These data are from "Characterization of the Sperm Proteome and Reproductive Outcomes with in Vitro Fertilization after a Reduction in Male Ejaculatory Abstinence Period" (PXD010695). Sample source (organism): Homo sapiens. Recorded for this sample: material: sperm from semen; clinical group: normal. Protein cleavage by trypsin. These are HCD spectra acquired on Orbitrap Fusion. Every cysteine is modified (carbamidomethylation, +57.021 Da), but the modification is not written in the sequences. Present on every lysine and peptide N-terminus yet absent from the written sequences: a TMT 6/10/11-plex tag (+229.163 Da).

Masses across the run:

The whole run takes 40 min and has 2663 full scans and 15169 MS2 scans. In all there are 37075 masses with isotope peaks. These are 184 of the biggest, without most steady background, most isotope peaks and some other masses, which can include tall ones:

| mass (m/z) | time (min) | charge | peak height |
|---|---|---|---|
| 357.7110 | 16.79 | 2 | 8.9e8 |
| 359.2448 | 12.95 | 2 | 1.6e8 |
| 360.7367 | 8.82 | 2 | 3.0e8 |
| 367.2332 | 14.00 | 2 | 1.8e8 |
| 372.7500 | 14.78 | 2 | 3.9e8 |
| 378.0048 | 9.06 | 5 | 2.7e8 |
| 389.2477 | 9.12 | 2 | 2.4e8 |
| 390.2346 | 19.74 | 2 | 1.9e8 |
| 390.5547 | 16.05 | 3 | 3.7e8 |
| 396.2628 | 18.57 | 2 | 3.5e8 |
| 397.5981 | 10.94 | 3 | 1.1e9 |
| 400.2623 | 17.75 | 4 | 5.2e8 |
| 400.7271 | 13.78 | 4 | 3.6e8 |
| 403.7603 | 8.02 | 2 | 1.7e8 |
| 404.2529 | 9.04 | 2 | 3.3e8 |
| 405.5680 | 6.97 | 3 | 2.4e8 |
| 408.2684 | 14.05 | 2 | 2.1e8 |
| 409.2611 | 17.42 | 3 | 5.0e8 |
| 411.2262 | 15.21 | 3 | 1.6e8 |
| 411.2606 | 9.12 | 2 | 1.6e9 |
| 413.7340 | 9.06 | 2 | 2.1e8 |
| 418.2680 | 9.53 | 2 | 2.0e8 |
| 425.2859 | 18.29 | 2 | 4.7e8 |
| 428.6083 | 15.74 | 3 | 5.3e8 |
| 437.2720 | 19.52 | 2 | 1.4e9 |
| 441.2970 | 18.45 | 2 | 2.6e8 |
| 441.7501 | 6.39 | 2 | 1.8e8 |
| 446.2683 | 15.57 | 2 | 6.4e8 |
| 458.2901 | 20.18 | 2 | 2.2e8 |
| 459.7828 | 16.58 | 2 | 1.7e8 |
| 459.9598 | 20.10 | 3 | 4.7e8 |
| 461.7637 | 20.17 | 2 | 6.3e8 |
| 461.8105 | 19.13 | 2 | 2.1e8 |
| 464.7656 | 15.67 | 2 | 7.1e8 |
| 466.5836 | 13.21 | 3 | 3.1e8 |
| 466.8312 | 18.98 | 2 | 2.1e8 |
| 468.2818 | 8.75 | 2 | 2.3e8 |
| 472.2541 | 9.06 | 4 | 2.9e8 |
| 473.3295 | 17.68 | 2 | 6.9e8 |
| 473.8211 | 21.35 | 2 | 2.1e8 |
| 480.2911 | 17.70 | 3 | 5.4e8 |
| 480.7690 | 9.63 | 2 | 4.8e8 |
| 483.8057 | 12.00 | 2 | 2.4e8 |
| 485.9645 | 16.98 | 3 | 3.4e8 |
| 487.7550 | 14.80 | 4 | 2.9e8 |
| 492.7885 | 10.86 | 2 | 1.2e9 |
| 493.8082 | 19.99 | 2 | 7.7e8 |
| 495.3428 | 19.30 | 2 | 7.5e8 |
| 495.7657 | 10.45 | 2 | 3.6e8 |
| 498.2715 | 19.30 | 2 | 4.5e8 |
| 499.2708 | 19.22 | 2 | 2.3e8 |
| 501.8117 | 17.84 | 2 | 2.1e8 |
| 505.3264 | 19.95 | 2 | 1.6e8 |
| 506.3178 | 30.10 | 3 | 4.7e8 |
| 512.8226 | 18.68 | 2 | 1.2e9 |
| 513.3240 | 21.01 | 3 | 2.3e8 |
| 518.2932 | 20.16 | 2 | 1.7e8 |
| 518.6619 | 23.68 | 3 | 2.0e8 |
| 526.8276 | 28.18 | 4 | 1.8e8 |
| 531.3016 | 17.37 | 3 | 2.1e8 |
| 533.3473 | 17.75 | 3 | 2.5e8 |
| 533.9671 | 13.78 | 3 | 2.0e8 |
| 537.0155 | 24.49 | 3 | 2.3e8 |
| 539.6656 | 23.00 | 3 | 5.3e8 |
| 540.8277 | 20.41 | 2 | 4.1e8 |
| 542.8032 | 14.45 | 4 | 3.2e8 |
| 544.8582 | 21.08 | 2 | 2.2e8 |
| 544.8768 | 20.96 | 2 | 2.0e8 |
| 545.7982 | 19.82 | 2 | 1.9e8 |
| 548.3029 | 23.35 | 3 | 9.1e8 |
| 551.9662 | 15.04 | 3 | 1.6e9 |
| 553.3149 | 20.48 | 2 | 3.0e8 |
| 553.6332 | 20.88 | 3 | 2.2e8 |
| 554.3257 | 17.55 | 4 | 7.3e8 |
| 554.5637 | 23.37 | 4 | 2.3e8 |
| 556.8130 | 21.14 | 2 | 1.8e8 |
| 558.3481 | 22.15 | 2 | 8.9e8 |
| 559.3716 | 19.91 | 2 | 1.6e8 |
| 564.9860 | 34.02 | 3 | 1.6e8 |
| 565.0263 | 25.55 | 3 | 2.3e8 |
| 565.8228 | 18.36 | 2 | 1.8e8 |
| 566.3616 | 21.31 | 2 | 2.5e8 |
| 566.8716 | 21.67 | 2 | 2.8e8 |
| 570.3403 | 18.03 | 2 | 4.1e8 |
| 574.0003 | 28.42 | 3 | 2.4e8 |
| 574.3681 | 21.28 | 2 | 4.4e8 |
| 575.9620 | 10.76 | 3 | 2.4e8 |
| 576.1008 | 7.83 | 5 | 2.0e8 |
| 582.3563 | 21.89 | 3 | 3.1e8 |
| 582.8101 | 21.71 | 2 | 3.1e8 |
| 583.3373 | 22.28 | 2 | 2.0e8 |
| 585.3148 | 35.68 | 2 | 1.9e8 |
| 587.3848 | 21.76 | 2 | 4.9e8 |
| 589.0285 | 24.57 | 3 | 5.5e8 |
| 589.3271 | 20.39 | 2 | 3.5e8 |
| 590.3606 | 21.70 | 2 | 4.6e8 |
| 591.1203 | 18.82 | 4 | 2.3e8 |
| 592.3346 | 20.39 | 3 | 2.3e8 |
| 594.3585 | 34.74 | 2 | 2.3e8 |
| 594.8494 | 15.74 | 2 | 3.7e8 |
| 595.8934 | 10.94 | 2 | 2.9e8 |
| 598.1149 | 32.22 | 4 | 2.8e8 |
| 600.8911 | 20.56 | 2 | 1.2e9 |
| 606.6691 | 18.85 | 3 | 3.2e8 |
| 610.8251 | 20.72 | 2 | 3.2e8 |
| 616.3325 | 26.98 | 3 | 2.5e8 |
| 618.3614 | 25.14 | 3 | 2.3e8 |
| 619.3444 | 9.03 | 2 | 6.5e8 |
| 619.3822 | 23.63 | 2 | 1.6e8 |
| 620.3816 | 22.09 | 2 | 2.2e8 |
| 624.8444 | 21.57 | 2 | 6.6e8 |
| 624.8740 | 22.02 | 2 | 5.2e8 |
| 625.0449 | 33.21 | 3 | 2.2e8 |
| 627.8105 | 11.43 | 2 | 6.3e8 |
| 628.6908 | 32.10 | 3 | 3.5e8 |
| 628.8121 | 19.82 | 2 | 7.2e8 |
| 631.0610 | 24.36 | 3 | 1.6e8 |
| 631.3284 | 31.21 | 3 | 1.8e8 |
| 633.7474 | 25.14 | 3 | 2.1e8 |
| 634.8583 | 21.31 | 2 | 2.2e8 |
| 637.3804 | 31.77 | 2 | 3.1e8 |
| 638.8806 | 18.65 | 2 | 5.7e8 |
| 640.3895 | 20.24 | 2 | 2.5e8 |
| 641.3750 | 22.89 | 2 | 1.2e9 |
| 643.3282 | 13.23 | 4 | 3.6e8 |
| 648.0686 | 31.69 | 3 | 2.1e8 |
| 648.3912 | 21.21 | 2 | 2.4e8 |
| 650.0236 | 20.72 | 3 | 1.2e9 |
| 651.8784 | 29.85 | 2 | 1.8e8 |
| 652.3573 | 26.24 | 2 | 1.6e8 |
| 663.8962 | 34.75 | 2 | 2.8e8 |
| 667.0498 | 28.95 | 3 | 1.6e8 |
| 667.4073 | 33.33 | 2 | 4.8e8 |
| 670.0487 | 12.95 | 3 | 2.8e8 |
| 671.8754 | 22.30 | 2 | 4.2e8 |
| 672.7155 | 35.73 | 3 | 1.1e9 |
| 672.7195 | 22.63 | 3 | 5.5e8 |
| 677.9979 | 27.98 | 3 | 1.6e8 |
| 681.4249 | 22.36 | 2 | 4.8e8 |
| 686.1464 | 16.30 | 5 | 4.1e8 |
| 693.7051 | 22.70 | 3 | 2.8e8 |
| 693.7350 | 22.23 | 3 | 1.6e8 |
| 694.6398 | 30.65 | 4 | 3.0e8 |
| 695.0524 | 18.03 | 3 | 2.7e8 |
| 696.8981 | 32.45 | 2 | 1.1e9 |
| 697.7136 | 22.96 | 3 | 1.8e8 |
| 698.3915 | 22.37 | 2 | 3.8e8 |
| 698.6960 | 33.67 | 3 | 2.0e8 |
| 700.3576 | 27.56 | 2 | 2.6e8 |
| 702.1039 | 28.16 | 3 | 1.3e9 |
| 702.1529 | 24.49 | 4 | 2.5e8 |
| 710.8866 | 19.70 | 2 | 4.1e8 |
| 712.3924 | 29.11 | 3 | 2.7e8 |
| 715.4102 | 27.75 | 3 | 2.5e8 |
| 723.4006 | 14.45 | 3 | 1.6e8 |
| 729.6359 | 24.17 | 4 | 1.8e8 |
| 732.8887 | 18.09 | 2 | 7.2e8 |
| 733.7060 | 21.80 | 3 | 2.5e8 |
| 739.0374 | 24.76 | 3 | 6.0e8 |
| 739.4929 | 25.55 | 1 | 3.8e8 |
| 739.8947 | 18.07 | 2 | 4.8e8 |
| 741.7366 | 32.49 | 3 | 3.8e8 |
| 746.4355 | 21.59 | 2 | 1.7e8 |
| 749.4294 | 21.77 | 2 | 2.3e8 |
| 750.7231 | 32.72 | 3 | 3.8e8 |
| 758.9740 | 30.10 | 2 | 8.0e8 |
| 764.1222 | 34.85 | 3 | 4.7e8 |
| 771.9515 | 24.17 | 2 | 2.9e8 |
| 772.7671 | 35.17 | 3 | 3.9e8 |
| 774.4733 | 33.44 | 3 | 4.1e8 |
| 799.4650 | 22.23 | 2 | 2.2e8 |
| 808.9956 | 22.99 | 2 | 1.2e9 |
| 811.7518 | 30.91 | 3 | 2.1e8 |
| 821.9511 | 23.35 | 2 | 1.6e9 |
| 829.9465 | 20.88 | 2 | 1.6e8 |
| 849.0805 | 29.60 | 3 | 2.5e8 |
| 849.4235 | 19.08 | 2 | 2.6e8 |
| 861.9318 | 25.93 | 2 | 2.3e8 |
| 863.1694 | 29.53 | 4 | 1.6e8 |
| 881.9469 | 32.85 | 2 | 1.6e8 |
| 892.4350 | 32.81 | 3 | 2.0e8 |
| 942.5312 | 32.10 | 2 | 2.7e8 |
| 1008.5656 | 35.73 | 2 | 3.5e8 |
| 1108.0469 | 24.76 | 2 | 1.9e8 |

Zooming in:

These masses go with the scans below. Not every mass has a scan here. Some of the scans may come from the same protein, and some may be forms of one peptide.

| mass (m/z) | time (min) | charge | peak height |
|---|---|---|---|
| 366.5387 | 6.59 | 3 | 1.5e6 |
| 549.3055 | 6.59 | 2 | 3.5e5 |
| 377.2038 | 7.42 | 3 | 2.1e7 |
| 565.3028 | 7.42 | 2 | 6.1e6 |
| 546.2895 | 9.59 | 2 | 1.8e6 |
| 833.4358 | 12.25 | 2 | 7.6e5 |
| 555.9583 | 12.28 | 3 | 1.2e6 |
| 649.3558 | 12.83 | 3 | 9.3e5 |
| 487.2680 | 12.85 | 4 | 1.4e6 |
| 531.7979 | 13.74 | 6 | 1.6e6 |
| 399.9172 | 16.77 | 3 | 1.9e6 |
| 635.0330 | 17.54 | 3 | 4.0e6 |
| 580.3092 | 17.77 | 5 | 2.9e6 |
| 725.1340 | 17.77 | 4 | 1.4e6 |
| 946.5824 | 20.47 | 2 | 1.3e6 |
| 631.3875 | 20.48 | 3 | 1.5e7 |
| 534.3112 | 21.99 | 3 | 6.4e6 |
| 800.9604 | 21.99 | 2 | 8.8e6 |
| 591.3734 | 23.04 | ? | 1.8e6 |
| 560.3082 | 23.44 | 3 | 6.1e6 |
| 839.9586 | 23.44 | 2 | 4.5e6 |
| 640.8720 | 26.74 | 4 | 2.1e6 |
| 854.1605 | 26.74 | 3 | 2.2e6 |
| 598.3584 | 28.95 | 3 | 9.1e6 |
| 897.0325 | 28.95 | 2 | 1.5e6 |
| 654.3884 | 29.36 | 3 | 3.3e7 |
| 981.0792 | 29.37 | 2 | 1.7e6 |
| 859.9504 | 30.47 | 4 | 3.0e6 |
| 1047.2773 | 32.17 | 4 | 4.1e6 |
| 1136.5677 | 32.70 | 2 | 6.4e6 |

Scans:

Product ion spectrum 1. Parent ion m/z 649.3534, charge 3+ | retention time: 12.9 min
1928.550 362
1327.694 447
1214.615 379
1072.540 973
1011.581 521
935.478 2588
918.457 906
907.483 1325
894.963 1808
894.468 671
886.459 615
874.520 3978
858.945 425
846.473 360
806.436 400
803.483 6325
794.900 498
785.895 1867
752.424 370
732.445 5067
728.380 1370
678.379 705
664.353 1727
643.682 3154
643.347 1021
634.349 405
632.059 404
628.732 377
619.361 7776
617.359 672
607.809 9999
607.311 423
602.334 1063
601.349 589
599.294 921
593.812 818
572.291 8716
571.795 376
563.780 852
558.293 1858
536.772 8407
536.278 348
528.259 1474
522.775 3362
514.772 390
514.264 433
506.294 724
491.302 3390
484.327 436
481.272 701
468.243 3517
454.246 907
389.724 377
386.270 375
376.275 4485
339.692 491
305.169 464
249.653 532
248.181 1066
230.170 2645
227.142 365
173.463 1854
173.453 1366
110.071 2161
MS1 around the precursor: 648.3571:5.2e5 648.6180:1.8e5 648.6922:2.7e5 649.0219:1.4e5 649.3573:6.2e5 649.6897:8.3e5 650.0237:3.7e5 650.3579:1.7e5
Top hit: RYEQEHAAIQDK
Reliability: 0.99
From: MICOS complex subunit MIC25 (CHCHD6, Q9BRQ6)
Matched peaks: 110.07 -> immonium H | 230.17 -> intact tag | 339.69 -> b3++ | 376.28 -> y1+ | 386.27 -> b1+ | 468.24 -> b5++ | 491.30 -> y2+ | 506.29 -> y7++ | 528.26 -> b6-NH3++ | 536.77 -> b6++ | 563.78 -> b7-NH3++ | 572.29 -> b7++ | 599.29 -> b8-NH3++ | 601.35 -> y3-H2O+ | 602.33 -> y3-NH3+ | 607.81 -> b8++ | 619.36 -> y3+ | 643.35 -> prec-H2O+++ | 643.68 -> prec-NH3+++ | 664.35 -> b9++ | 678.38 -> b3+ | 728.38 -> b10++ | 732.45 -> y4+ | 785.90 -> b11++ | 803.48 -> y5+ | 806.44 -> b4+ | 874.52 -> y6+ | 907.48 -> a5+ | 918.46 -> b5-NH3+ | 935.48 -> b5+ | 1011.58 -> y7+ | 1072.54 -> b6+ | 1214.62 -> b8+ | 1327.69 -> b9+

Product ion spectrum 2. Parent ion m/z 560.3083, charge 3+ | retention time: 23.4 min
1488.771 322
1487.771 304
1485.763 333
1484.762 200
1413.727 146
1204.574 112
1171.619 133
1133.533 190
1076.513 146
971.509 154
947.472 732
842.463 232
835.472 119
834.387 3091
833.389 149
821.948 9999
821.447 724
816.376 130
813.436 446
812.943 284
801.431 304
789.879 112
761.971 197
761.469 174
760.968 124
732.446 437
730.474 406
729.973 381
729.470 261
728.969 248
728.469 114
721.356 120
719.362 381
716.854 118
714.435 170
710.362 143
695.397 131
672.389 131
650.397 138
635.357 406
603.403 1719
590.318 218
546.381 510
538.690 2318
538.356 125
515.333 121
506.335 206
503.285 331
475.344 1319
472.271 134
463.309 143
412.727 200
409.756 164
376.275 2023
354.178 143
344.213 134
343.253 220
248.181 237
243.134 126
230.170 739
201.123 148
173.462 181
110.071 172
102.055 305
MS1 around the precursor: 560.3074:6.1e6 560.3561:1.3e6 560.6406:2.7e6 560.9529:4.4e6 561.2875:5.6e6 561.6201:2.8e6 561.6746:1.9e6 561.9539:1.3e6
Top hit: ICSEDLEGAVK
Reliability: 0.99
From: Endosome/lysosome-associated apoptosis and autophagy regulator 1 (ELAPOR1, Q6UXG2)
Matched peaks: 102.06 -> immonium E | 230.17 -> intact tag | 343.25 -> b1+ | 376.28 -> y1+ | 472.27 -> y7-NH3++ | 475.34 -> y2+ | 503.29 -> b2+ | 546.38 -> y3+ | 590.32 -> b3+ | 603.40 -> y4+ | 714.44 -> y5-H2O+ | 719.36 -> b4+ | 732.45 -> y5+ | 816.38 -> b5-H2O+ | 834.39 -> b5+ | 947.47 -> b6+ | 1076.51 -> b7+ | 1133.53 -> b8+ | 1204.57 -> b9+

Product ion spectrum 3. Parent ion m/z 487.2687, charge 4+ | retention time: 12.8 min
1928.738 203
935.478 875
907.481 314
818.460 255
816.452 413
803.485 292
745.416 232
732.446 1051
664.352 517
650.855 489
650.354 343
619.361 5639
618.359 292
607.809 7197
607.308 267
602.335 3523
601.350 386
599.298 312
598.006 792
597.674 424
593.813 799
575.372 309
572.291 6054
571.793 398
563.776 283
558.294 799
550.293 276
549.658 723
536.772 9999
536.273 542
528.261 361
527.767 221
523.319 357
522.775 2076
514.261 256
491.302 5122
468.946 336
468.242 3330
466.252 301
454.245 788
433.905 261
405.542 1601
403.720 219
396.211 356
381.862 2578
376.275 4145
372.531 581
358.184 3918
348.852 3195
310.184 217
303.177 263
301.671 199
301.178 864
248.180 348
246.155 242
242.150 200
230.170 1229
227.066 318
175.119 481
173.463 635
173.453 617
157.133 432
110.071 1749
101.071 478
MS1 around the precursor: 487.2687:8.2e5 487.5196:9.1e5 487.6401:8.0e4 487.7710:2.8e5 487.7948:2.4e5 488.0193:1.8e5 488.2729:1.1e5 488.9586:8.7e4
The same neutral mass as scan 1, in a different charge state and at about the same time. Shared peaks include that scan's b7++, b8++, b9++, y1+, y2+, y3+, y4+ and y5+.
Top hit: RYEQEHAAIQDK
Reliability: 0.99
From: MICOS complex subunit MIC25 (CHCHD6, Q9BRQ6)
Matched peaks: 101.07 -> immonium Q | 110.07 -> immonium H | 230.17 -> intact tag | 242.15 -> IQ internal | 246.16 -> y2++ | 301.18 -> y3-H2O++ | 301.67 -> y3-NH3++ | 310.18 -> y3++ | 358.18 -> b6+++ | 376.28 -> y1+ | 381.86 -> b7+++ | 403.72 -> b4++ | 405.54 -> b8+++ | 468.24 -> b5++ | 491.30 -> y2+ | 527.77 -> b6-H2O++ | 528.26 -> b6-NH3++ | 536.77 -> b6++ | 563.78 -> b7-NH3++ | 572.29 -> b7++ | 599.30 -> b8-NH3++ | 601.35 -> y3-H2O+ | 602.34 -> y3-NH3+ | 607.81 -> b8++ | 619.36 -> y3+ | 664.35 -> b9++ | 732.45 -> y4+ | 803.49 -> y5+ | 907.48 -> a5+ | 935.48 -> b5+

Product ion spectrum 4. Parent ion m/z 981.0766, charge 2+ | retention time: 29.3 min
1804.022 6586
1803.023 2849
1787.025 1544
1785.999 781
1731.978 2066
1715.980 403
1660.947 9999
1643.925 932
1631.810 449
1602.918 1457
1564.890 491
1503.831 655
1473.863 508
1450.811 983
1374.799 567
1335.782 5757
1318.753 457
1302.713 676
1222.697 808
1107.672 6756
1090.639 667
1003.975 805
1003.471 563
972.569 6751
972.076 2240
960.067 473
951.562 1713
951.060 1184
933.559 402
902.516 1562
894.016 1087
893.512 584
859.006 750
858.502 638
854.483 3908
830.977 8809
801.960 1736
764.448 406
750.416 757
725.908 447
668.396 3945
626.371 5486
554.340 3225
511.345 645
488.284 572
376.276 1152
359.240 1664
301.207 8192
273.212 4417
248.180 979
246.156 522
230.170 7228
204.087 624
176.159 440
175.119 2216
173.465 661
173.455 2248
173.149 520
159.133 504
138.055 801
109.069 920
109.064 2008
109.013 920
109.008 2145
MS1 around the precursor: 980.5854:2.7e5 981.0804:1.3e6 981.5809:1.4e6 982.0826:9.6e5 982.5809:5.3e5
Top hit: APLDLDKYVEIAR
Reliability: 0.99
From: Serine/threonine-protein phosphatase 6 catalytic subunit (PPP6C, O00743)
Matched peaks: 175.12 -> y1+ | 230.17 -> intact tag | 246.16 -> y2+ | 273.21 -> a1+ | 301.21 -> b1+ | 359.24 -> y3+ | 488.28 -> y4+ | 511.35 -> b3+ | 554.34 -> y7++ | 626.37 -> b4+ | 668.40 -> y9++ | 725.91 -> y10++ | 750.42 -> y6+ | 801.96 -> b10++ | 830.98 -> y12++ | 854.48 -> b6+ | 858.50 -> b11++ | 859.01 -> b11++ isotope | 894.02 -> b12++ | 972.08 -> prec-H2O++ | 972.57 -> prec-NH3++ | 1090.64 -> y7-NH3+ | 1107.67 -> y7+ | 1222.70 -> y8+ | 1318.75 -> y9-NH3+ | 1335.78 -> y9+ | 1374.80 -> b8+ | 1450.81 -> y10+ | 1473.86 -> b9+ | 1602.92 -> b10+ | 1643.93 -> y12-NH3+ | 1660.95 -> y12+ | 1787.03 -> b12+

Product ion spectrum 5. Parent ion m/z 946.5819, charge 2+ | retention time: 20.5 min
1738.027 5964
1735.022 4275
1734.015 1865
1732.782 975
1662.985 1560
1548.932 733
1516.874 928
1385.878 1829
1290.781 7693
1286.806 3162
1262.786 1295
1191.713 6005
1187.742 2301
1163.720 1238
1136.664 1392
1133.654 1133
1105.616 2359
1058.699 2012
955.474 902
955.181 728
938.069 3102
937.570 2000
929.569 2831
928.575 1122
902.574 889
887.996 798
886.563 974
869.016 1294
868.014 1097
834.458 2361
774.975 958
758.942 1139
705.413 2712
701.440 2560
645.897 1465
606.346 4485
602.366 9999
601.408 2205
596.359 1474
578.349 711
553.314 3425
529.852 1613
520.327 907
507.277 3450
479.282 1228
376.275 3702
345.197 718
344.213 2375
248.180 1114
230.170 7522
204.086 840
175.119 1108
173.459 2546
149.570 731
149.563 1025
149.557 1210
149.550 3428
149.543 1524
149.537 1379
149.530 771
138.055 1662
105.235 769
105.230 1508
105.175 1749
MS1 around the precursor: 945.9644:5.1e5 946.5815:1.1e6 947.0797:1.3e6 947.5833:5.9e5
Top hit: NYVVEKVPEK
Reliability: 0.99
From: L-amino-acid oxidase (IL4I1, Q96RQ9)
Matched peaks: 230.17 -> intact tag | 344.21 -> b1+ | 376.28 -> y1+ | 479.28 -> a2+ | 507.28 -> b2+ | 529.85 -> y5++ | 578.35 -> a3+ | 596.36 -> b6++ | 602.37 -> y3+ | 606.35 -> b3+ | 645.90 -> b7++ | 701.44 -> y4+ | 705.41 -> b4+ | 758.94 -> b9++ | 774.98 -> y9++ | 834.46 -> b5+ | 937.57 -> prec-H2O++ | 938.07 -> prec-NH3++ | 1058.70 -> y5+ | 1163.72 -> a6+ | 1187.74 -> y6+ | 1191.71 -> b6+ | 1262.79 -> a7+ | 1286.81 -> y7+ | 1290.78 -> b7+ | 1385.88 -> y8+ | 1516.87 -> b9+ | 1548.93 -> y9+

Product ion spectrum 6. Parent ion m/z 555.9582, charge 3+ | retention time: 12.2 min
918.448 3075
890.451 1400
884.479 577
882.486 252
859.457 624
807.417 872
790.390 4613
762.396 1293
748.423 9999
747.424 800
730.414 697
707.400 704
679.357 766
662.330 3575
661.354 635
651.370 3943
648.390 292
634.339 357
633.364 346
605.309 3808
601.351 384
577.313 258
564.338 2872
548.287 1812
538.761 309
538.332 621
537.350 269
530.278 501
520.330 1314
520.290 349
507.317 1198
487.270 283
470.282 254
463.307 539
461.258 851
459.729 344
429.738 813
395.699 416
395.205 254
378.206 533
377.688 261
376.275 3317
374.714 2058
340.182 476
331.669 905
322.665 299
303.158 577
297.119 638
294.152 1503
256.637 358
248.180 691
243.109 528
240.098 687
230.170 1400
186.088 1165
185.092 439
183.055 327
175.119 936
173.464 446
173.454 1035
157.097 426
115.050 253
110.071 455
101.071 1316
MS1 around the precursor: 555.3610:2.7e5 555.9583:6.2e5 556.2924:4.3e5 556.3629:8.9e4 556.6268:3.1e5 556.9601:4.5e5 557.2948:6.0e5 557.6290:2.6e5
Top hit: SGSSGGQQPSGMK
Reliability: 0.99
From: MICOS complex subunit MIC25 (CHCHD6, Q9BRQ6)
Matched peaks: 101.07 -> immonium Q | 115.05 -> GG internal | 157.10 -> PS-CO internal | 185.09 -> PS internal | 186.09 -> GQ internal | 230.17 -> intact tag | 243.11 -> GGQ internal | 374.71 -> y5++ | 376.28 -> y1+ | 429.74 -> y6-H2O++ | 461.26 -> b3+ | 507.32 -> y2+ | 520.29 -> a4+ | 530.28 -> b4-H2O+ | 548.29 -> b4+ | 564.34 -> y3+ | 577.31 -> a5+ | 605.31 -> b5+ | 633.36 -> y4-H2O+ | 634.34 -> y4-NH3+ | 651.37 -> y4+ | 662.33 -> b6+ | 730.41 -> y5-H2O+ | 748.42 -> y5+ | 762.40 -> a7+ | 790.39 -> b7+ | 859.46 -> y6-NH3+ | 890.45 -> a8+ | 918.45 -> b8+

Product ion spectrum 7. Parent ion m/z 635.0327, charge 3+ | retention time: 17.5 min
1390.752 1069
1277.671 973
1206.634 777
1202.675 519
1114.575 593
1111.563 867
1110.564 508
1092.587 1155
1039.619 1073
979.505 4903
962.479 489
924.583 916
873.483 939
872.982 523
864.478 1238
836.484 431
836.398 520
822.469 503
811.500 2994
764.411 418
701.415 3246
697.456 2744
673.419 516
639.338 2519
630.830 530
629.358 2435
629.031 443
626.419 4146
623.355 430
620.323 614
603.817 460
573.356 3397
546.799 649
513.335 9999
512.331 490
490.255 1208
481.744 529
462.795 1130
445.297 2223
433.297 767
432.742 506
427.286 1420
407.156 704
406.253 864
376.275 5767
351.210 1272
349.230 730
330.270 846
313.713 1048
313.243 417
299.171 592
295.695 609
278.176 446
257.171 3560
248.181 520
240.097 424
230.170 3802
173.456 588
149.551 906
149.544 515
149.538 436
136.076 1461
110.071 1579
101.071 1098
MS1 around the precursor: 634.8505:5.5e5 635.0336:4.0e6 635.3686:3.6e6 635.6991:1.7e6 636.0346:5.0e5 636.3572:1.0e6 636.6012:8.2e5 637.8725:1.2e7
Top hit: unassigned

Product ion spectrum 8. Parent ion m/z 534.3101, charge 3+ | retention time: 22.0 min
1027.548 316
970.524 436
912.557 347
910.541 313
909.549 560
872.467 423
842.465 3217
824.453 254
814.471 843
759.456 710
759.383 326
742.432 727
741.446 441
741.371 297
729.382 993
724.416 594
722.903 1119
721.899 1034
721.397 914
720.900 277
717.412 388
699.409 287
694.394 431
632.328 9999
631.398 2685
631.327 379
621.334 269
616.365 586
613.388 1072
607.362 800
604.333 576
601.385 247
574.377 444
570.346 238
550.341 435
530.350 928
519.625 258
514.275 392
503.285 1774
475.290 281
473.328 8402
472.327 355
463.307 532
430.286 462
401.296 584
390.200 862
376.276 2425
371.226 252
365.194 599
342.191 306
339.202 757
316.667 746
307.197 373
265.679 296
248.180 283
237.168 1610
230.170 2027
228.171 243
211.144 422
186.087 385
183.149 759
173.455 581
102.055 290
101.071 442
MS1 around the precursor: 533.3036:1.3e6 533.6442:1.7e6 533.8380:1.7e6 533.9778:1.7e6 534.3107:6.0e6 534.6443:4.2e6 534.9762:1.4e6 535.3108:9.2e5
Top hit: CLEPLQGTPK
Reliability: 0.99
From: Golgi-associated RAB2 interactor protein 5B (GARIN5B, Q8N5Q1)
Matched peaks: 101.07 -> immonium Q | 102.06 -> immonium E | 183.15 -> PL-CO internal | 186.09 -> QG internal | 211.14 -> PL internal | 230.17 -> intact tag | 237.17 -> y2++ | 307.20 -> y4-H2O++ | 339.20 -> PLQ internal | 371.23 -> y5-H2O++ | 376.28 -> y1+ | 390.20 -> b1+ | 473.33 -> y2+ | 475.29 -> a2+ | 503.29 -> b2+ | 574.38 -> y3+ | 604.33 -> a3+ | 613.39 -> y4-H2O+ | 631.40 -> y4+ | 632.33 -> b3+ | 729.38 -> b4+ | 741.45 -> y5-H2O+ | 742.43 -> y5-NH3+ | 759.46 -> y5+ | 814.47 -> a5+ | 824.45 -> b5-H2O+ | 842.47 -> b5+ | 970.52 -> b6+ | 1027.55 -> b7+

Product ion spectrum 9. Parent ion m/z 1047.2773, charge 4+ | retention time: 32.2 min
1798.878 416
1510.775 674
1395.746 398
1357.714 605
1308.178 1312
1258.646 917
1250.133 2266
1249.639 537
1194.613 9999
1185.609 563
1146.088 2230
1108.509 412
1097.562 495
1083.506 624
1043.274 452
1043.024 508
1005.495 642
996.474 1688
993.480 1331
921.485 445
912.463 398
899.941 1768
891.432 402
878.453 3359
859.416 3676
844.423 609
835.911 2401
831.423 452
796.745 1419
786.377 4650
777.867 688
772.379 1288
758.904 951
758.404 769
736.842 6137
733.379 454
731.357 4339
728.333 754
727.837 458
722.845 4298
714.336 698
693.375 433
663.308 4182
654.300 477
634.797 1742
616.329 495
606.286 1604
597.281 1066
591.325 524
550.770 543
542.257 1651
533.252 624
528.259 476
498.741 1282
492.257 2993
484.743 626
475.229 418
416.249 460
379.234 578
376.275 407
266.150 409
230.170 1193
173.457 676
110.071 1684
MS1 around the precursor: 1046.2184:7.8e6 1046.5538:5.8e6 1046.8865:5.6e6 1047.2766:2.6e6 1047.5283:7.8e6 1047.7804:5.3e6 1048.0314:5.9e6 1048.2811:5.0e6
Top hit: WAEDQHSQGGFVVQPPALWQTEKDDWTVPYGR
Reliability: 0.99
From: L-amino-acid oxidase (IL4I1, Q96RQ9)
Matched peaks: 110.07 -> immonium H | 230.17 -> intact tag | 266.15 -> PPA internal | 379.23 -> PPAL internal | 416.25 -> b1+ | 475.23 -> y4-NH3+ | 492.26 -> y4+ | 498.74 -> b6++ | 533.25 -> b7-H2O++ | 542.26 -> b7++ | 591.33 -> y5+ | 597.28 -> b8-H2O++ | 606.29 -> b8++ | 616.33 -> b3+ | 634.80 -> b9++ | 654.30 -> b10-H2O++ | 663.31 -> b10++ | 693.38 -> PPALWQ internal | 727.84 -> b11-H2O++ | 728.33 -> b11-NH3++ | 731.36 -> b4+ | 733.38 -> y10++ | 736.84 -> b11++ | 777.87 -> b12-NH3++ | 786.38 -> b12++ | 796.75 -> y18+++ | 831.42 -> a5+ | 835.91 -> b13++ | 859.42 -> b5+ | 878.45 -> y7+ | 891.43 -> b14-NH3++ | 899.94 -> b14++ | 912.46 -> y13++ | 993.48 -> y8+ | 996.47 -> b6+ | 1005.50 -> y14++ | 1043.02 -> prec-NH3++++ | 1043.27 -> prec-NH3++++ isotope | 1083.51 -> b7+ | 1097.56 -> y16++ | 1108.51 -> y9+ | 1146.09 -> y17++ | 1185.61 -> y18-H2O++ | 1194.61 -> y18++ | 1249.64 -> y19-H2O++ | 1250.13 -> y19-NH3++ | 1258.65 -> y19++ | 1308.18 -> y20++ | 1357.71 -> y21++ | 1798.88 -> b14+

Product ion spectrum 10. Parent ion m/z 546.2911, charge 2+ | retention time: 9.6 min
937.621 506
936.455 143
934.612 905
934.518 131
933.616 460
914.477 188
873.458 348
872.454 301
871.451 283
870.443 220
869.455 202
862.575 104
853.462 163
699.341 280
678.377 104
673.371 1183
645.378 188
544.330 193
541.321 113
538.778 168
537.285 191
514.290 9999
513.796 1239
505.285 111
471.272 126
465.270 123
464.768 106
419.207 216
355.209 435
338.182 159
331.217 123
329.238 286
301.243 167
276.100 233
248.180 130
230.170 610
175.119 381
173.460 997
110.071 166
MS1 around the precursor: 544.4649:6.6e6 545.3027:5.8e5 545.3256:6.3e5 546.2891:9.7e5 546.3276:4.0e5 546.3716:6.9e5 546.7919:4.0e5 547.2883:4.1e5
Top hit: VSQEPM[Oxidation]R
Reliability: 0.90
From: Golgi-associated RAB2 interactor protein 5B (GARIN5B, Q8N5Q1)
Matched peaks: 175.12 -> y1+ | 230.17 -> intact tag | 301.24 -> a1+ | 329.24 -> b1+ | 355.21 -> y3-CH4SO+ | 419.21 -> y3+ | 514.29 -> prec-CH4SO++ | 537.29 -> prec-H2O++ | 544.33 -> b3+ | 645.38 -> a4+ | 673.37 -> b4+ | 699.34 -> y6-CH4SO+ | 853.46 -> b6-CH4SO+

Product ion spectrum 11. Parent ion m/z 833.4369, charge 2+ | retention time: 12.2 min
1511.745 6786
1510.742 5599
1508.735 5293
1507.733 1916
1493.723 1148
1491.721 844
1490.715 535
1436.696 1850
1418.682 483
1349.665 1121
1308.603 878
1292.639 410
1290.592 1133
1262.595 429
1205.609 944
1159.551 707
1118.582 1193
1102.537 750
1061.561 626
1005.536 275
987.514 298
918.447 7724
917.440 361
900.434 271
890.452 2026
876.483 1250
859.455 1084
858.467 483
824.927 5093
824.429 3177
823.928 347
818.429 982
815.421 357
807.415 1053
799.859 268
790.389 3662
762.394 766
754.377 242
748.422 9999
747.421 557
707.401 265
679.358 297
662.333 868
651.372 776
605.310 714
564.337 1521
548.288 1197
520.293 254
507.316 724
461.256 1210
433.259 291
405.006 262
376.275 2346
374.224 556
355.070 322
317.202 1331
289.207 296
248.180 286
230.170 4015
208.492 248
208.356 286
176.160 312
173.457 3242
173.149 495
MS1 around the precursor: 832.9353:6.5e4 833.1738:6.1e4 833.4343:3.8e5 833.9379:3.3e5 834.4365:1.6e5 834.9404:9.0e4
Same neutral mass as scan 6, in a different charge state and at about the same time. The peaks in common include scan 6's b6+, b7+, b8+, y1+, y2+, y3+, y4+ and y5+.
Top hit: SGSSGGQQPSGMK
Reliability: 0.99
From: MICOS complex subunit MIC25 (CHCHD6, Q9BRQ6)
Matched peaks: 230.17 -> intact tag | 289.21 -> a1+ | 317.20 -> b1+ | 374.22 -> b2+ | 376.28 -> y1+ | 433.26 -> a3+ | 461.26 -> b3+ | 507.32 -> y2+ | 520.29 -> a4+ | 548.29 -> b4+ | 564.34 -> y3+ | 605.31 -> b5+ | 651.37 -> y4+ | 662.33 -> b6+ | 748.42 -> y5+ | 762.39 -> a7+ | 790.39 -> b7+ | 824.43 -> prec-H2O++ | 824.93 -> prec-NH3++ | 858.47 -> y6-H2O+ | 859.46 -> y6-NH3+ | 876.48 -> y6+ | 890.45 -> a8+ | 900.43 -> b8-H2O+ | 918.45 -> b8+ | 987.51 -> y7-NH3+ | 1061.56 -> y8+ | 1102.54 -> b10+ | 1118.58 -> y9+ | 1159.55 -> b11+ | 1205.61 -> y10+ | 1262.60 -> a12+ | 1290.59 -> b12+ | 1292.64 -> y11+ | 1349.67 -> y12+

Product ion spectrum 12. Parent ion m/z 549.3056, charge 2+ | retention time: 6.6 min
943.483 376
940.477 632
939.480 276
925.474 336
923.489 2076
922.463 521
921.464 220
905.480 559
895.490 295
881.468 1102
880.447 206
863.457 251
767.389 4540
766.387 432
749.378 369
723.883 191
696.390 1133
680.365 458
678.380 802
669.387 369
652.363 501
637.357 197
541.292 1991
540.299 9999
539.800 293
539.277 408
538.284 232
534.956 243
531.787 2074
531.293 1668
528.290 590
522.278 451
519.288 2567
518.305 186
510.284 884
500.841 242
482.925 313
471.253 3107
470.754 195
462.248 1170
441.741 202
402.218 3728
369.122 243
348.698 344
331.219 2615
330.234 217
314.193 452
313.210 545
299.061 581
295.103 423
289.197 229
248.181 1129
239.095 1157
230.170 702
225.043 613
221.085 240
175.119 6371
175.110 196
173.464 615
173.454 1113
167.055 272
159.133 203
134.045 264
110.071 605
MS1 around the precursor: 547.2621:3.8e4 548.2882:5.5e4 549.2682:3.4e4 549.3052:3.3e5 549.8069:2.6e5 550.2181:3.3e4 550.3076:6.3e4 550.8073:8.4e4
Top hit: GDHLDRR
Reliability: 0.85
From: Protein VAC14 homolog (VAC14, Q08AM6)
Matched peaks: 110.07 -> immonium H | 175.12 -> y1+ | 230.17 -> intact tag | 313.21 -> y2-H2O+ | 314.19 -> y2-NH3+ | 331.22 -> y2+ | 348.70 -> y5++ | 402.22 -> b2+ | 462.25 -> b6++ | 522.28 -> HLDR internal | 539.28 -> b3+ | 540.30 -> prec-H2O++ | 652.36 -> b4+ | 678.38 -> y5-H2O+ | 696.39 -> y5+ | 749.38 -> b5-H2O+ | 767.39 -> b5+ | 895.49 -> a6+ | 905.48 -> b6-H2O+ | 923.49 -> b6+

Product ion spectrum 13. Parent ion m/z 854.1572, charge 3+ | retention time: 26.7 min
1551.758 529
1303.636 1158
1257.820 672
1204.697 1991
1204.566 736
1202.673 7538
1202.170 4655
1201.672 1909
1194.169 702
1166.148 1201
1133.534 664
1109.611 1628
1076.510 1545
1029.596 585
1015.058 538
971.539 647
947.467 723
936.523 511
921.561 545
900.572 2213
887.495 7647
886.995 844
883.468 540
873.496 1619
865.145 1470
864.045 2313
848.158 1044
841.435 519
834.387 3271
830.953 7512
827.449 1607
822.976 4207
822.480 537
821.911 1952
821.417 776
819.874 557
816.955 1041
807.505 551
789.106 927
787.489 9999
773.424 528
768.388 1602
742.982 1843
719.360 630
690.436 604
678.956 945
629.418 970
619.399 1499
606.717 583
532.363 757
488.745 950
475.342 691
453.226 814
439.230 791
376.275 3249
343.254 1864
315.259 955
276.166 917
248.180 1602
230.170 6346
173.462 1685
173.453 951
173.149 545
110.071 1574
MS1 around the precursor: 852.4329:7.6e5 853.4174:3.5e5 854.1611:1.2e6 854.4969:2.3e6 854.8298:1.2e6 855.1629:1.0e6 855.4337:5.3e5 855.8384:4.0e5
Against scan 2, the neutral mass is about 881.55 Da heavier. The peaks in common include that scan's b4+, b5+, b6+, b7+, b8+, b9+, y1+ and y2+.
Top hit: ICSEDLEGAVKLPASGVK
Reliability: 0.99
From: Endosome/lysosome-associated apoptosis and autophagy regulator 1 (ELAPOR1, Q6UXG2)
Matched peaks: 230.17 -> intact tag | 315.26 -> a1+ | 343.25 -> b1+ | 376.28 -> y1+ | 475.34 -> y2+ | 532.36 -> y3+ | 619.40 -> y4+ | 629.42 -> y8++ | 678.96 -> y9++ | 690.44 -> y5+ | 719.36 -> b4+ | 742.98 -> y11++ | 787.49 -> y6+ | 807.51 -> y12++ | 830.95 -> b11++ | 834.39 -> b5+ | 848.16 -> prec-H2O+++ | 864.05 -> y13++ | 887.50 -> b12++ | 900.57 -> y7+ | 921.56 -> y14++ | 947.47 -> b6+ | 971.54 -> b14++ | 1015.06 -> b15++ | 1029.60 -> y16++ | 1076.51 -> b7+ | 1109.61 -> y17++ | 1133.53 -> b8+ | 1204.57 -> b9+ | 1257.82 -> y8+ | 1303.64 -> b10+

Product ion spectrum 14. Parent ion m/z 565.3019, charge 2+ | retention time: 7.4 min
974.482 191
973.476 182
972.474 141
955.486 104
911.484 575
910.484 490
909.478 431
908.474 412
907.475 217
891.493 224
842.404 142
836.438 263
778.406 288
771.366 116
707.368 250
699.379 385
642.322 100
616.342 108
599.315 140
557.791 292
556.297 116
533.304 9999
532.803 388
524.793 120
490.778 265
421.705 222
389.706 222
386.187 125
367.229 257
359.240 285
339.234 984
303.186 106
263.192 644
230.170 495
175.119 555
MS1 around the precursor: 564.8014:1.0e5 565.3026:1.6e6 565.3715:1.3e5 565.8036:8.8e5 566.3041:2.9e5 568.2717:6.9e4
Top hit: HM[Oxidation]QEALR
Reliability: 0.99
From: L-amino-acid oxidase (IL4I1, Q96RQ9)
Matched peaks: 175.12 -> y1+ | 230.17 -> intact tag | 339.23 -> a1+ | 359.24 -> y3+ | 367.23 -> b1+ | 386.19 -> b4++ | 421.71 -> b5++ | 533.30 -> prec-CH4SO++ | 556.30 -> prec-H2O++ | 599.32 -> y5-NH3+ | 616.34 -> y5+ | 642.32 -> b3+ | 699.38 -> y6-CH4SO+ | 707.37 -> b4-CH4SO+ | 771.37 -> b4+ | 778.41 -> b5-CH4SO+ | 842.40 -> b5+ | 891.49 -> b6-CH4SO+ | 955.49 -> b6+

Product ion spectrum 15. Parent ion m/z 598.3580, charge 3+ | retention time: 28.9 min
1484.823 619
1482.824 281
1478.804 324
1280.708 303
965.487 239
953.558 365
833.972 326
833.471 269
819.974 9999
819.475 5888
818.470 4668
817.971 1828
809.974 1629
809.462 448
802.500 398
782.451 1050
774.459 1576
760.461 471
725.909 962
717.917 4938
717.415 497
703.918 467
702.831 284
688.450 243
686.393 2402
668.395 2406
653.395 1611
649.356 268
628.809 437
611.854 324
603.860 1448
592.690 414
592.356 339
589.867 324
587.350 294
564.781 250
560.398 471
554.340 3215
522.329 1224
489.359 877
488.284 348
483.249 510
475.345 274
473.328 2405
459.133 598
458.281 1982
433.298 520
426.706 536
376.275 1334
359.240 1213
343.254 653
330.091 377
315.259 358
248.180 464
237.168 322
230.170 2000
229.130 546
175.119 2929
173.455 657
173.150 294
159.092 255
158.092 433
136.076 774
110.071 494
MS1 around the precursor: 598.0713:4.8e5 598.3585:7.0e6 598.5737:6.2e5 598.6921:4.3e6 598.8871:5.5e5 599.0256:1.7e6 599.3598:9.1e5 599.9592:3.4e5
Relative to scan 4, the neutral mass is about 168.09 Da lighter. Shared peaks include that scan's y1+, y3+, y4+, y7++, y9++ and y10++. Moved by the same mass, divided by the ion's charge: scan 4's b3+ to 343.25 (b1+ here), b4+ to 458.28 (b2+ here), b6+ to 686.39 (b4+ here), b10++ to 717.92 (b8++ here), b11++ to 774.46 (b9++ here).
Top hit: LDLDKYVEIAR
Reliability: 0.99
From: Serine/threonine-protein phosphatase 6 catalytic subunit (PPP6C, O00743)
Matched peaks: 136.08 -> immonium Y | 158.09 -> y1-NH3+ | 175.12 -> y1+ | 229.13 -> y2-NH3+ | 230.17 -> intact tag | 315.26 -> a1+ | 343.25 -> b1+ | 359.24 -> y3+ | 458.28 -> b2+ | 488.28 -> y4+ | 522.33 -> b5++ | 554.34 -> y7++ | 587.35 -> y5+ | 592.36 -> prec-H2O+++ | 592.69 -> prec-H2O+++ isotope | 603.86 -> b6++ | 611.85 -> y8++ | 653.40 -> b7++ | 668.40 -> y9++ | 686.39 -> b4+ | 717.92 -> b8++ | 725.91 -> y10++ | 774.46 -> b9++ | 809.97 -> b10++

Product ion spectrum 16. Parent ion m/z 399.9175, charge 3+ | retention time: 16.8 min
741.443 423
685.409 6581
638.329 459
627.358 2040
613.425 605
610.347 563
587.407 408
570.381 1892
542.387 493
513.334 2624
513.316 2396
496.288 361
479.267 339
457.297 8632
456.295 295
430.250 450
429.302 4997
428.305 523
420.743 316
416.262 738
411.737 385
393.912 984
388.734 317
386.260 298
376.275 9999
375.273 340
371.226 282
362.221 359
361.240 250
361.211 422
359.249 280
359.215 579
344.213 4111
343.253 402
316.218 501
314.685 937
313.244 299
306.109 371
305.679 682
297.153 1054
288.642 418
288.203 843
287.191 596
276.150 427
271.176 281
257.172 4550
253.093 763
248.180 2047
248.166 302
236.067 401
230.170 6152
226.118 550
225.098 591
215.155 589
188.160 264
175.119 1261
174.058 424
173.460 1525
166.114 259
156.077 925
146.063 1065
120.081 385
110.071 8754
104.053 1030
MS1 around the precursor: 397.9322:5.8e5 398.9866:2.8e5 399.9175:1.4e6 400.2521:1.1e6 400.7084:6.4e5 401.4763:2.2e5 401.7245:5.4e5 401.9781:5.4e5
Top hit: GGILDHK
Reliability: 0.99
From: Mannosyl-oligosaccharide 1,2-alpha-mannosidase IC (MAN1C1, Q9NR34)
Matched peaks: 110.07 -> immonium H | 225.10 -> DH-CO internal | 230.17 -> intact tag | 253.09 -> DH internal | 257.17 -> y2++ | 287.19 -> b1+ | 305.68 -> y3-H2O++ | 314.69 -> y3++ | 316.22 -> a2+ | 344.21 -> b2+ | 359.25 -> y1-NH3+ | 362.22 -> y4-H2O++ | 371.23 -> y4++ | 376.28 -> y1+ | 393.91 -> prec-H2O+++ | 411.74 -> b6++ | 429.30 -> a3+ | 457.30 -> b3+ | 513.33 -> y2+ | 542.39 -> a4+ | 570.38 -> b4+ | 610.35 -> y3-H2O+ | 685.41 -> b5+ | 741.44 -> y4+

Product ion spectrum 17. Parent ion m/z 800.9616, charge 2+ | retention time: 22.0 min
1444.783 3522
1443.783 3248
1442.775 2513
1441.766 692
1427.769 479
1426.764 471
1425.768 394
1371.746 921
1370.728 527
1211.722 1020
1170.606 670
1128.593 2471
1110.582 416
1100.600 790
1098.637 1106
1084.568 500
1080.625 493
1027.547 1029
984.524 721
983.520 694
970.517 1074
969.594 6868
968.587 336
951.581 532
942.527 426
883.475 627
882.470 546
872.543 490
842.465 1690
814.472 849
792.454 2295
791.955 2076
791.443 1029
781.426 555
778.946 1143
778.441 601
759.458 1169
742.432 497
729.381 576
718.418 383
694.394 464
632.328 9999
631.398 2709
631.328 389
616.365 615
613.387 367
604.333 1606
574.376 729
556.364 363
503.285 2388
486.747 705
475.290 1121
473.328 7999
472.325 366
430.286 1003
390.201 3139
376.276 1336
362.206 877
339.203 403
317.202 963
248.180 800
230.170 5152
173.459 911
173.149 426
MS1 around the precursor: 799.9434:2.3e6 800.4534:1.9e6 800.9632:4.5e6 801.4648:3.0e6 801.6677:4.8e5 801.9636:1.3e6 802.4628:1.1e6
The same neutral mass as scan 8, at another charge and at about the same time. Shared peaks include that scan's b5+, b6+, b7+, y1+, y2+, y3+, y4+ and y5+.
Top hit: CLEPLQGTPK
Reliability: 0.99
From: Golgi-associated RAB2 interactor protein 5B (GARIN5B, Q8N5Q1)
Matched peaks: 230.17 -> intact tag | 339.20 -> PLQ internal | 362.21 -> a1+ | 376.28 -> y1+ | 390.20 -> b1+ | 473.33 -> y2+ | 475.29 -> a2+ | 503.29 -> b2+ | 556.36 -> y3-H2O+ | 574.38 -> y3+ | 604.33 -> a3+ | 613.39 -> y4-H2O+ | 631.40 -> y4+ | 632.33 -> b3+ | 729.38 -> b4+ | 742.43 -> y5-NH3+ | 759.46 -> y5+ | 791.96 -> prec-H2O++ | 792.45 -> prec-NH3++ | 814.47 -> a5+ | 842.47 -> b5+ | 872.54 -> y6+ | 942.53 -> a6+ | 951.58 -> y7-H2O+ | 969.59 -> y7+ | 970.52 -> b6+ | 1027.55 -> b7+ | 1080.63 -> y8-H2O+ | 1098.64 -> y8+ | 1100.60 -> a8+ | 1110.58 -> b8-H2O+ | 1128.59 -> b8+ | 1211.72 -> y9+

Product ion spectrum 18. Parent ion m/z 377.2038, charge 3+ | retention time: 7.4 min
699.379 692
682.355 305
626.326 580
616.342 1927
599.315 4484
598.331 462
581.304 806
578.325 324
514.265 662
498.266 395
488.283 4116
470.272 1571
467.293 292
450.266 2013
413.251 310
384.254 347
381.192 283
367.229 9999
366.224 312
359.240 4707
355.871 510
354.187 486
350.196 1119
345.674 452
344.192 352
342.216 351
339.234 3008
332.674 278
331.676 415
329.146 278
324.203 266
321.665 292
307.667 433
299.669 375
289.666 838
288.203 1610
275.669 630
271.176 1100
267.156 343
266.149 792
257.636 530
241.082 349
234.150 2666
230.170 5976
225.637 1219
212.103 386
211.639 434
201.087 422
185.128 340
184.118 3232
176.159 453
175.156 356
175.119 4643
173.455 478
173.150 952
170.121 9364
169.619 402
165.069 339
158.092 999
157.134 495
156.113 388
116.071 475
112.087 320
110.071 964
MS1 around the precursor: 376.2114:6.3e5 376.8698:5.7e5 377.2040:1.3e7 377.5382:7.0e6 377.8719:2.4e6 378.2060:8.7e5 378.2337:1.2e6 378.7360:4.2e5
The same neutral mass as scan 14, in a different charge state and at about the same time. The peaks in common include that scan's b1+, y1+, y3+ and y5+.
Top hit: HM[Oxidation]QEALR
Reliability: 0.99
From: L-amino-acid oxidase (IL4I1, Q96RQ9)
Matched peaks: 110.07 -> immonium H | 112.09 -> immonium R-NH3 | 157.13 -> AL-CO internal | 158.09 -> y1-NH3+ | 175.12 -> y1+ | 184.12 -> b1++ | 185.13 -> AL internal | 201.09 -> EA internal | 230.17 -> intact tag | 257.64 -> b2++ | 271.18 -> y2-NH3+ | 288.20 -> y2+ | 299.67 -> y5-H2O++ | 321.67 -> b3++ | 329.15 -> QEA internal | 339.23 -> a1+ | 342.22 -> y3-NH3+ | 355.87 -> prec-CH4SO+++ | 359.24 -> y3+ | 367.23 -> b1+ | 450.27 -> b2-CH4SO+ | 470.27 -> y4-H2O+ | 488.28 -> y4+ | 514.27 -> b2+ | 578.33 -> b3-CH4SO+ | 598.33 -> y5-H2O+ | 599.32 -> y5-NH3+ | 616.34 -> y5+ | 699.38 -> y6-CH4SO+

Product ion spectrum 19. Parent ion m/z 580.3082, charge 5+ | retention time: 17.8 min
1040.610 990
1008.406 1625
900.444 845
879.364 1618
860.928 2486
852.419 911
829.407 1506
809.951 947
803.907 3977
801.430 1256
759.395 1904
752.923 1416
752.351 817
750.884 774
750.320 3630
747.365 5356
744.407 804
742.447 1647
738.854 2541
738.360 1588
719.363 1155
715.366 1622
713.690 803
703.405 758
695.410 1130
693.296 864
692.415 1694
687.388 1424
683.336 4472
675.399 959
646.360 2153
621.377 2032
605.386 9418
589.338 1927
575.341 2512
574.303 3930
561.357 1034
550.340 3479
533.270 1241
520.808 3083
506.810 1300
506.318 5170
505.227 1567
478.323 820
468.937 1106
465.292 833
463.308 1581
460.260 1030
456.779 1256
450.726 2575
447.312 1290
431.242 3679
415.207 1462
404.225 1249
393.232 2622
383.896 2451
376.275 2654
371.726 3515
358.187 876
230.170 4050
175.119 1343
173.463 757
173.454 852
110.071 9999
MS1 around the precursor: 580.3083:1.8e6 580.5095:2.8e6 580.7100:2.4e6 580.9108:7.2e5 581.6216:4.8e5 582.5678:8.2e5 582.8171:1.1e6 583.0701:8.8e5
Top hit: YIVHLGQHNLQKEEGCEQTR
Reliability: 0.99
From: Kallikrein-11 (KLK11, Q9UBX7)
Matched peaks: 110.07 -> immonium H | 175.12 -> y1+ | 230.17 -> intact tag | 371.73 -> b4++ | 393.23 -> b1+ | 404.23 -> y3+ | 431.24 -> b9+++ | 456.78 -> b6++ | 468.94 -> b10+++ | 478.32 -> a2+ | 506.32 -> b2+ | 520.81 -> b7++ | 533.27 -> y4+ | 589.34 -> b8++ | 605.39 -> b3+ | 646.36 -> b9++ | 683.34 -> y9++ | 693.30 -> y5+ | 719.36 -> y16+++ | 738.36 -> y10-H2O++ | 738.85 -> y10-NH3++ | 742.45 -> b4+ | 744.41 -> QKEE internal | 747.37 -> y10++ | 750.32 -> y6+ | 803.91 -> y11++ | 852.42 -> y12-NH3++ | 860.93 -> y12++ | 879.36 -> y7+ | 1008.41 -> y8+ | 1040.61 -> b7+

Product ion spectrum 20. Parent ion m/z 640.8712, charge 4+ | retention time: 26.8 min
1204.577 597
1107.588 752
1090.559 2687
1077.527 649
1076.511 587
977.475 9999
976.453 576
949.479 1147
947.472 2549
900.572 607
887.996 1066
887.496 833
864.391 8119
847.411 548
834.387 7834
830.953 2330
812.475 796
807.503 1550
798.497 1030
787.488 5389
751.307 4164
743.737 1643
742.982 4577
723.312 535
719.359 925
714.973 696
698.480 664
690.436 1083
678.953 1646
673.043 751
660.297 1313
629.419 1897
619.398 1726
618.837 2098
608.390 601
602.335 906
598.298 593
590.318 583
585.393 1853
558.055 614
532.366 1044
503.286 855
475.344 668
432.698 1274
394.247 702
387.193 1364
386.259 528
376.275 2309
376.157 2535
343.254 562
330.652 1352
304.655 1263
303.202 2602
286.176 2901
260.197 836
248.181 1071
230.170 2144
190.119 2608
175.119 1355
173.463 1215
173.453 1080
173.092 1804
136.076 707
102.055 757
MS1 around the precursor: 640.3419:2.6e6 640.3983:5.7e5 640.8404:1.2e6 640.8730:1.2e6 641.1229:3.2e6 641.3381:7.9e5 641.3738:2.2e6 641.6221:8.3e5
Same neutral mass as scan 13, at another charge and at about the same time. Shared peaks include scan 13's y4+, y5+, y6+, y7+, y8++, y9++, y11++ and y12++.
Top hit: ICSEDLEGAVKLPASGVK
Reliability: 0.99
From: Endosome/lysosome-associated apoptosis and autophagy regulator 1 (ELAPOR1, Q6UXG2)
Matched peaks: 102.06 -> immonium E | 230.17 -> intact tag | 343.25 -> b1+ | 376.28 -> y1+ | 394.25 -> y6++ | 475.34 -> y2+ | 503.29 -> b2+ | 532.37 -> y3+ | 585.39 -> GAVK internal | 590.32 -> b3+ | 619.40 -> y4+ | 629.42 -> y8++ | 678.95 -> y9++ | 690.44 -> y5+ | 719.36 -> b4+ | 742.98 -> y11++ | 787.49 -> y6+ | 798.50 -> y12-H2O++ | 807.50 -> y12++ | 830.95 -> b11++ | 834.39 -> b5+ | 887.50 -> b12++ | 888.00 -> b12++ isotope | 900.57 -> y7+ | 947.47 -> b6+ | 1076.51 -> b7+ | 1204.58 -> b9+

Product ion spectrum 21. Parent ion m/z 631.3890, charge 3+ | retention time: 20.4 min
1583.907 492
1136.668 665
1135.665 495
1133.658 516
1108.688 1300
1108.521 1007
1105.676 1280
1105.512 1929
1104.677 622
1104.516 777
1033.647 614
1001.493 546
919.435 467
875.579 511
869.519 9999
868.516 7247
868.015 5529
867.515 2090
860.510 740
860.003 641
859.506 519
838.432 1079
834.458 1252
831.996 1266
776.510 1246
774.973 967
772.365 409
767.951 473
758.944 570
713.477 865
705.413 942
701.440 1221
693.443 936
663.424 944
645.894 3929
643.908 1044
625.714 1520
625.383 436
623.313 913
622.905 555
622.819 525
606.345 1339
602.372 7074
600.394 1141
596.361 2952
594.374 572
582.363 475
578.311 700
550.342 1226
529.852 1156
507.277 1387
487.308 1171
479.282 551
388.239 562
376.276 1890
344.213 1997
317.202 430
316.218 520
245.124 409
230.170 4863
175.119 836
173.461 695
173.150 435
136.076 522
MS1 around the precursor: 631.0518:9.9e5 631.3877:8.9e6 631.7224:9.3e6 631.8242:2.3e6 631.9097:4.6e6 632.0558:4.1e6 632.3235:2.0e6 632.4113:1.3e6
The same neutral mass as scan 5, at another charge and at about the same time. The peaks in common include that scan's b6++, b7++, b9++, y1+, y3+, y4+, y5++ and y9++.
Top hit: NYVVEKVPEK
Reliability: 0.99
From: L-amino-acid oxidase (IL4I1, Q96RQ9)
Matched peaks: 136.08 -> immonium Y | 230.17 -> intact tag | 316.22 -> a1+ | 344.21 -> b1+ | 376.28 -> y1+ | 479.28 -> a2+ | 487.31 -> y2-H2O+ | 507.28 -> b2+ | 529.85 -> y5++ | 594.37 -> y6++ | 596.36 -> b6++ | 602.37 -> y3+ | 606.35 -> b3+ | 625.38 -> prec-H2O+++ | 625.71 -> prec-NH3+++ | 643.91 -> y7++ | 645.89 -> b7++ | 693.44 -> y8++ | 701.44 -> y4+ | 705.41 -> b4+ | 758.94 -> b9++ | 774.97 -> y9++ | 834.46 -> b5+

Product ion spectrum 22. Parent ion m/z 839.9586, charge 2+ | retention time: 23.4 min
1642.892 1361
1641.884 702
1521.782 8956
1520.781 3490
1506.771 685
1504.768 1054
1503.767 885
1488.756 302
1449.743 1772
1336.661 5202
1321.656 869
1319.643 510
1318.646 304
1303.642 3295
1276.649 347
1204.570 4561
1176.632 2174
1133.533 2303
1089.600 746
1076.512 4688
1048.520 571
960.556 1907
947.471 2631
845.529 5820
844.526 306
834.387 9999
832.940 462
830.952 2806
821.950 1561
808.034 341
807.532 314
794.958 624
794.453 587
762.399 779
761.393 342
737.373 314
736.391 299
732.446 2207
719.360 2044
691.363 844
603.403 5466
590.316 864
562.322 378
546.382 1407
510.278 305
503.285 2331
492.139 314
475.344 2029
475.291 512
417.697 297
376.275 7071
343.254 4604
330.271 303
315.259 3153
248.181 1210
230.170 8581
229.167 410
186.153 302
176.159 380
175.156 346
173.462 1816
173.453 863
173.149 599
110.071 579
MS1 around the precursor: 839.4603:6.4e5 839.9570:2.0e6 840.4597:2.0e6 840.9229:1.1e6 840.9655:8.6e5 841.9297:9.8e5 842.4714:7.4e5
The same neutral mass as scan 2, in a different charge state and at about the same time. The peaks in common include scan 2's b7+, b8+, b9+, y1+, y2+, y3+, y4+ and y5+.
Top hit: ICSEDLEGAVK
Reliability: 0.99
From: Endosome/lysosome-associated apoptosis and autophagy regulator 1 (ELAPOR1, Q6UXG2)
Matched peaks: 230.17 -> intact tag | 315.26 -> a1+ | 343.25 -> b1+ | 376.28 -> y1+ | 475.29 -> a2+ | 475.34 -> y2+ | 492.14 -> CSED internal | 503.29 -> b2+ | 546.38 -> y3+ | 562.32 -> a3+ | 590.32 -> b3+ | 603.40 -> y4+ | 691.36 -> a4+ | 719.36 -> b4+ | 732.45 -> y5+ | 830.95 -> prec-H2O++ | 834.39 -> b5+ | 845.53 -> y6+ | 947.47 -> b6+ | 960.56 -> y7+ | 1048.52 -> a7+ | 1076.51 -> b7+ | 1089.60 -> y8+ | 1133.53 -> b8+ | 1176.63 -> y9+ | 1204.57 -> b9+ | 1303.64 -> b10+ | 1318.65 -> y10-H2O+ | 1319.64 -> y10-NH3+ | 1336.66 -> y10+

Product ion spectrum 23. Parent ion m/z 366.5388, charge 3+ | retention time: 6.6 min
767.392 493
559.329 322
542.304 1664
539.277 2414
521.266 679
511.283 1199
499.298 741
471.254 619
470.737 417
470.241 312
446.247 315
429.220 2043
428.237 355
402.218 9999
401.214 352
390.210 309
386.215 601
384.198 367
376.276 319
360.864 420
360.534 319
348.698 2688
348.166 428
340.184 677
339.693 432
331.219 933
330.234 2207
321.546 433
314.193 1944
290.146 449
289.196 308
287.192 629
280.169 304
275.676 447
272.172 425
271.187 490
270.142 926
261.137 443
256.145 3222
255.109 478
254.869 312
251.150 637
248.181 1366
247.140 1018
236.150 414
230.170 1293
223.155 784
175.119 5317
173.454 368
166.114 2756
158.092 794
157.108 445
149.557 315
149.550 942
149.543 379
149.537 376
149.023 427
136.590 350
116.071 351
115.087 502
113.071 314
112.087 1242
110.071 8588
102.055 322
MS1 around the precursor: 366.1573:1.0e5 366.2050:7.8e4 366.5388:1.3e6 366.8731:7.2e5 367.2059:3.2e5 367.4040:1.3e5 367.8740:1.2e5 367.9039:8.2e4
The same neutral mass as scan 12, at another charge and at about the same time. Recurring here: that scan's b2+, b3+, b5+, y1+, y2+ and y5++.
Top hit: GDHLDRR
Reliability: 0.99
From: Protein VAC14 homolog (VAC14, Q08AM6)
Matched peaks: 110.07 -> immonium H | 112.09 -> immonium R-NH3 | 157.11 -> y1-H2O+ | 158.09 -> y1-NH3+ | 166.11 -> y2++ | 175.12 -> y1+ | 223.16 -> HL-CO internal | 230.17 -> intact tag | 251.15 -> HL internal | 261.14 -> b3-H2O++ | 270.14 -> b3++ | 280.17 -> y4++ | 287.19 -> b1+ | 314.19 -> y2-NH3+ | 331.22 -> y2+ | 339.69 -> y5-H2O++ | 340.18 -> y5-NH3++ | 348.70 -> y5++ | 360.53 -> prec-H2O+++ | 360.86 -> prec-NH3+++ | 384.20 -> b5++ | 402.22 -> b2+ | 428.24 -> y3-H2O+ | 429.22 -> y3-NH3+ | 446.25 -> y3+ | 511.28 -> a3+ | 521.27 -> b3-H2O+ | 539.28 -> b3+ | 542.30 -> y4-NH3+ | 559.33 -> y4+ | 767.39 -> b5+

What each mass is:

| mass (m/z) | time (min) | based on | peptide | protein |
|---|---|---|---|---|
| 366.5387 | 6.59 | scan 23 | GDHLDRR | VAC14 |
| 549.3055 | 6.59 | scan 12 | GDHLDRR | VAC14 |
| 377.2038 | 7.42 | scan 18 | HM[Oxidation]QEALR | IL4I1 |
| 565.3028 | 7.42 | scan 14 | HM[Oxidation]QEALR | IL4I1 |
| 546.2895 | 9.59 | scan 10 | VSQEPM[Oxidation]R | GARIN5B |
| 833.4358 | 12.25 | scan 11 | SGSSGGQQPSGMK | CHCHD6 |
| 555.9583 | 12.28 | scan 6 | SGSSGGQQPSGMK | CHCHD6 |
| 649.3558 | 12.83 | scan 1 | RYEQEHAAIQDK | CHCHD6 |
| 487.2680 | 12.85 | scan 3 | RYEQEHAAIQDK | CHCHD6 |
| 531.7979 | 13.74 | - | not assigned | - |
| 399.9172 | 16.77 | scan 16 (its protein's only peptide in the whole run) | GGILDHK | MAN1C1 (rests on one peptide) |
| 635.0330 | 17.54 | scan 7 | not assigned | - |
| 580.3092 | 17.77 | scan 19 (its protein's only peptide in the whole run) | YIVHLGQHNLQKEEGCEQTR | KLK11 (rests on one peptide) |
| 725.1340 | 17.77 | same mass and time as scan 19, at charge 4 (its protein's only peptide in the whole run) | YIVHLGQHNLQKEEGCEQTR | KLK11 (rests on one peptide) |
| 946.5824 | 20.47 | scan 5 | NYVVEKVPEK | IL4I1 |
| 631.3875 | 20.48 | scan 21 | NYVVEKVPEK | IL4I1 |
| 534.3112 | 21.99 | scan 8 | CLEPLQGTPK | GARIN5B |
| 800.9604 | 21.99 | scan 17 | CLEPLQGTPK | GARIN5B |
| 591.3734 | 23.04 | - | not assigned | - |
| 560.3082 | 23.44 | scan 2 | ICSEDLEGAVK | ELAPOR1 |
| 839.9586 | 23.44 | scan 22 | ICSEDLEGAVK | ELAPOR1 |
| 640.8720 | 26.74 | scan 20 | ICSEDLEGAVKLPASGVK | ELAPOR1 |
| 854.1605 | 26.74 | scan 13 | ICSEDLEGAVKLPASGVK | ELAPOR1 |
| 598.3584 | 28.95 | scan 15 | LDLDKYVEIAR | PPP6C |
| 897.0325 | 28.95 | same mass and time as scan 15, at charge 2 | LDLDKYVEIAR | PPP6C |
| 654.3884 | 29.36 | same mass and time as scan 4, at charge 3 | APLDLDKYVEIAR | PPP6C |
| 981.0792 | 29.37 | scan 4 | APLDLDKYVEIAR | PPP6C |
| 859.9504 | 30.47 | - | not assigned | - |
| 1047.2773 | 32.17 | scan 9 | WAEDQHSQGGFVVQPPALWQTEKDDWTVPYGR | IL4I1 |
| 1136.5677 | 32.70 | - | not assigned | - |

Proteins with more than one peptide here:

- Scans 1, 3, 6 and 11: 2 peptides of MICOS complex subunit MIC25 (CHCHD6, Q9BRQ6). These scans cover residues 72-84 and 89-100 of its 235 residues.
- Scans 2, 13, 20 and 22: 2 peptides of Endosome/lysosome-associated apoptosis and autophagy regulator 1 (ELAPOR1, Q6UXG2). These scans cover residues 359-376 of its 1013 residues.
- Scans 4 and 15: 2 peptides of Serine/threonine-protein phosphatase 6 catalytic subunit (PPP6C, O00743). These scans cover residues 2-14 of its 305 residues.
- Scans 5, 9, 14, 18 and 21: 3 peptides of L-amino-acid oxidase (IL4I1, Q96RQ9). These scans cover residues 156-165, 339-345 and 444-475 of its 567 residues.
- Scans 8, 10 and 17: 2 peptides of Golgi-associated RAB2 interactor protein 5B (GARIN5B, Q8N5Q1). These scans cover residues 9-18 and 853-859 of its 922 residues.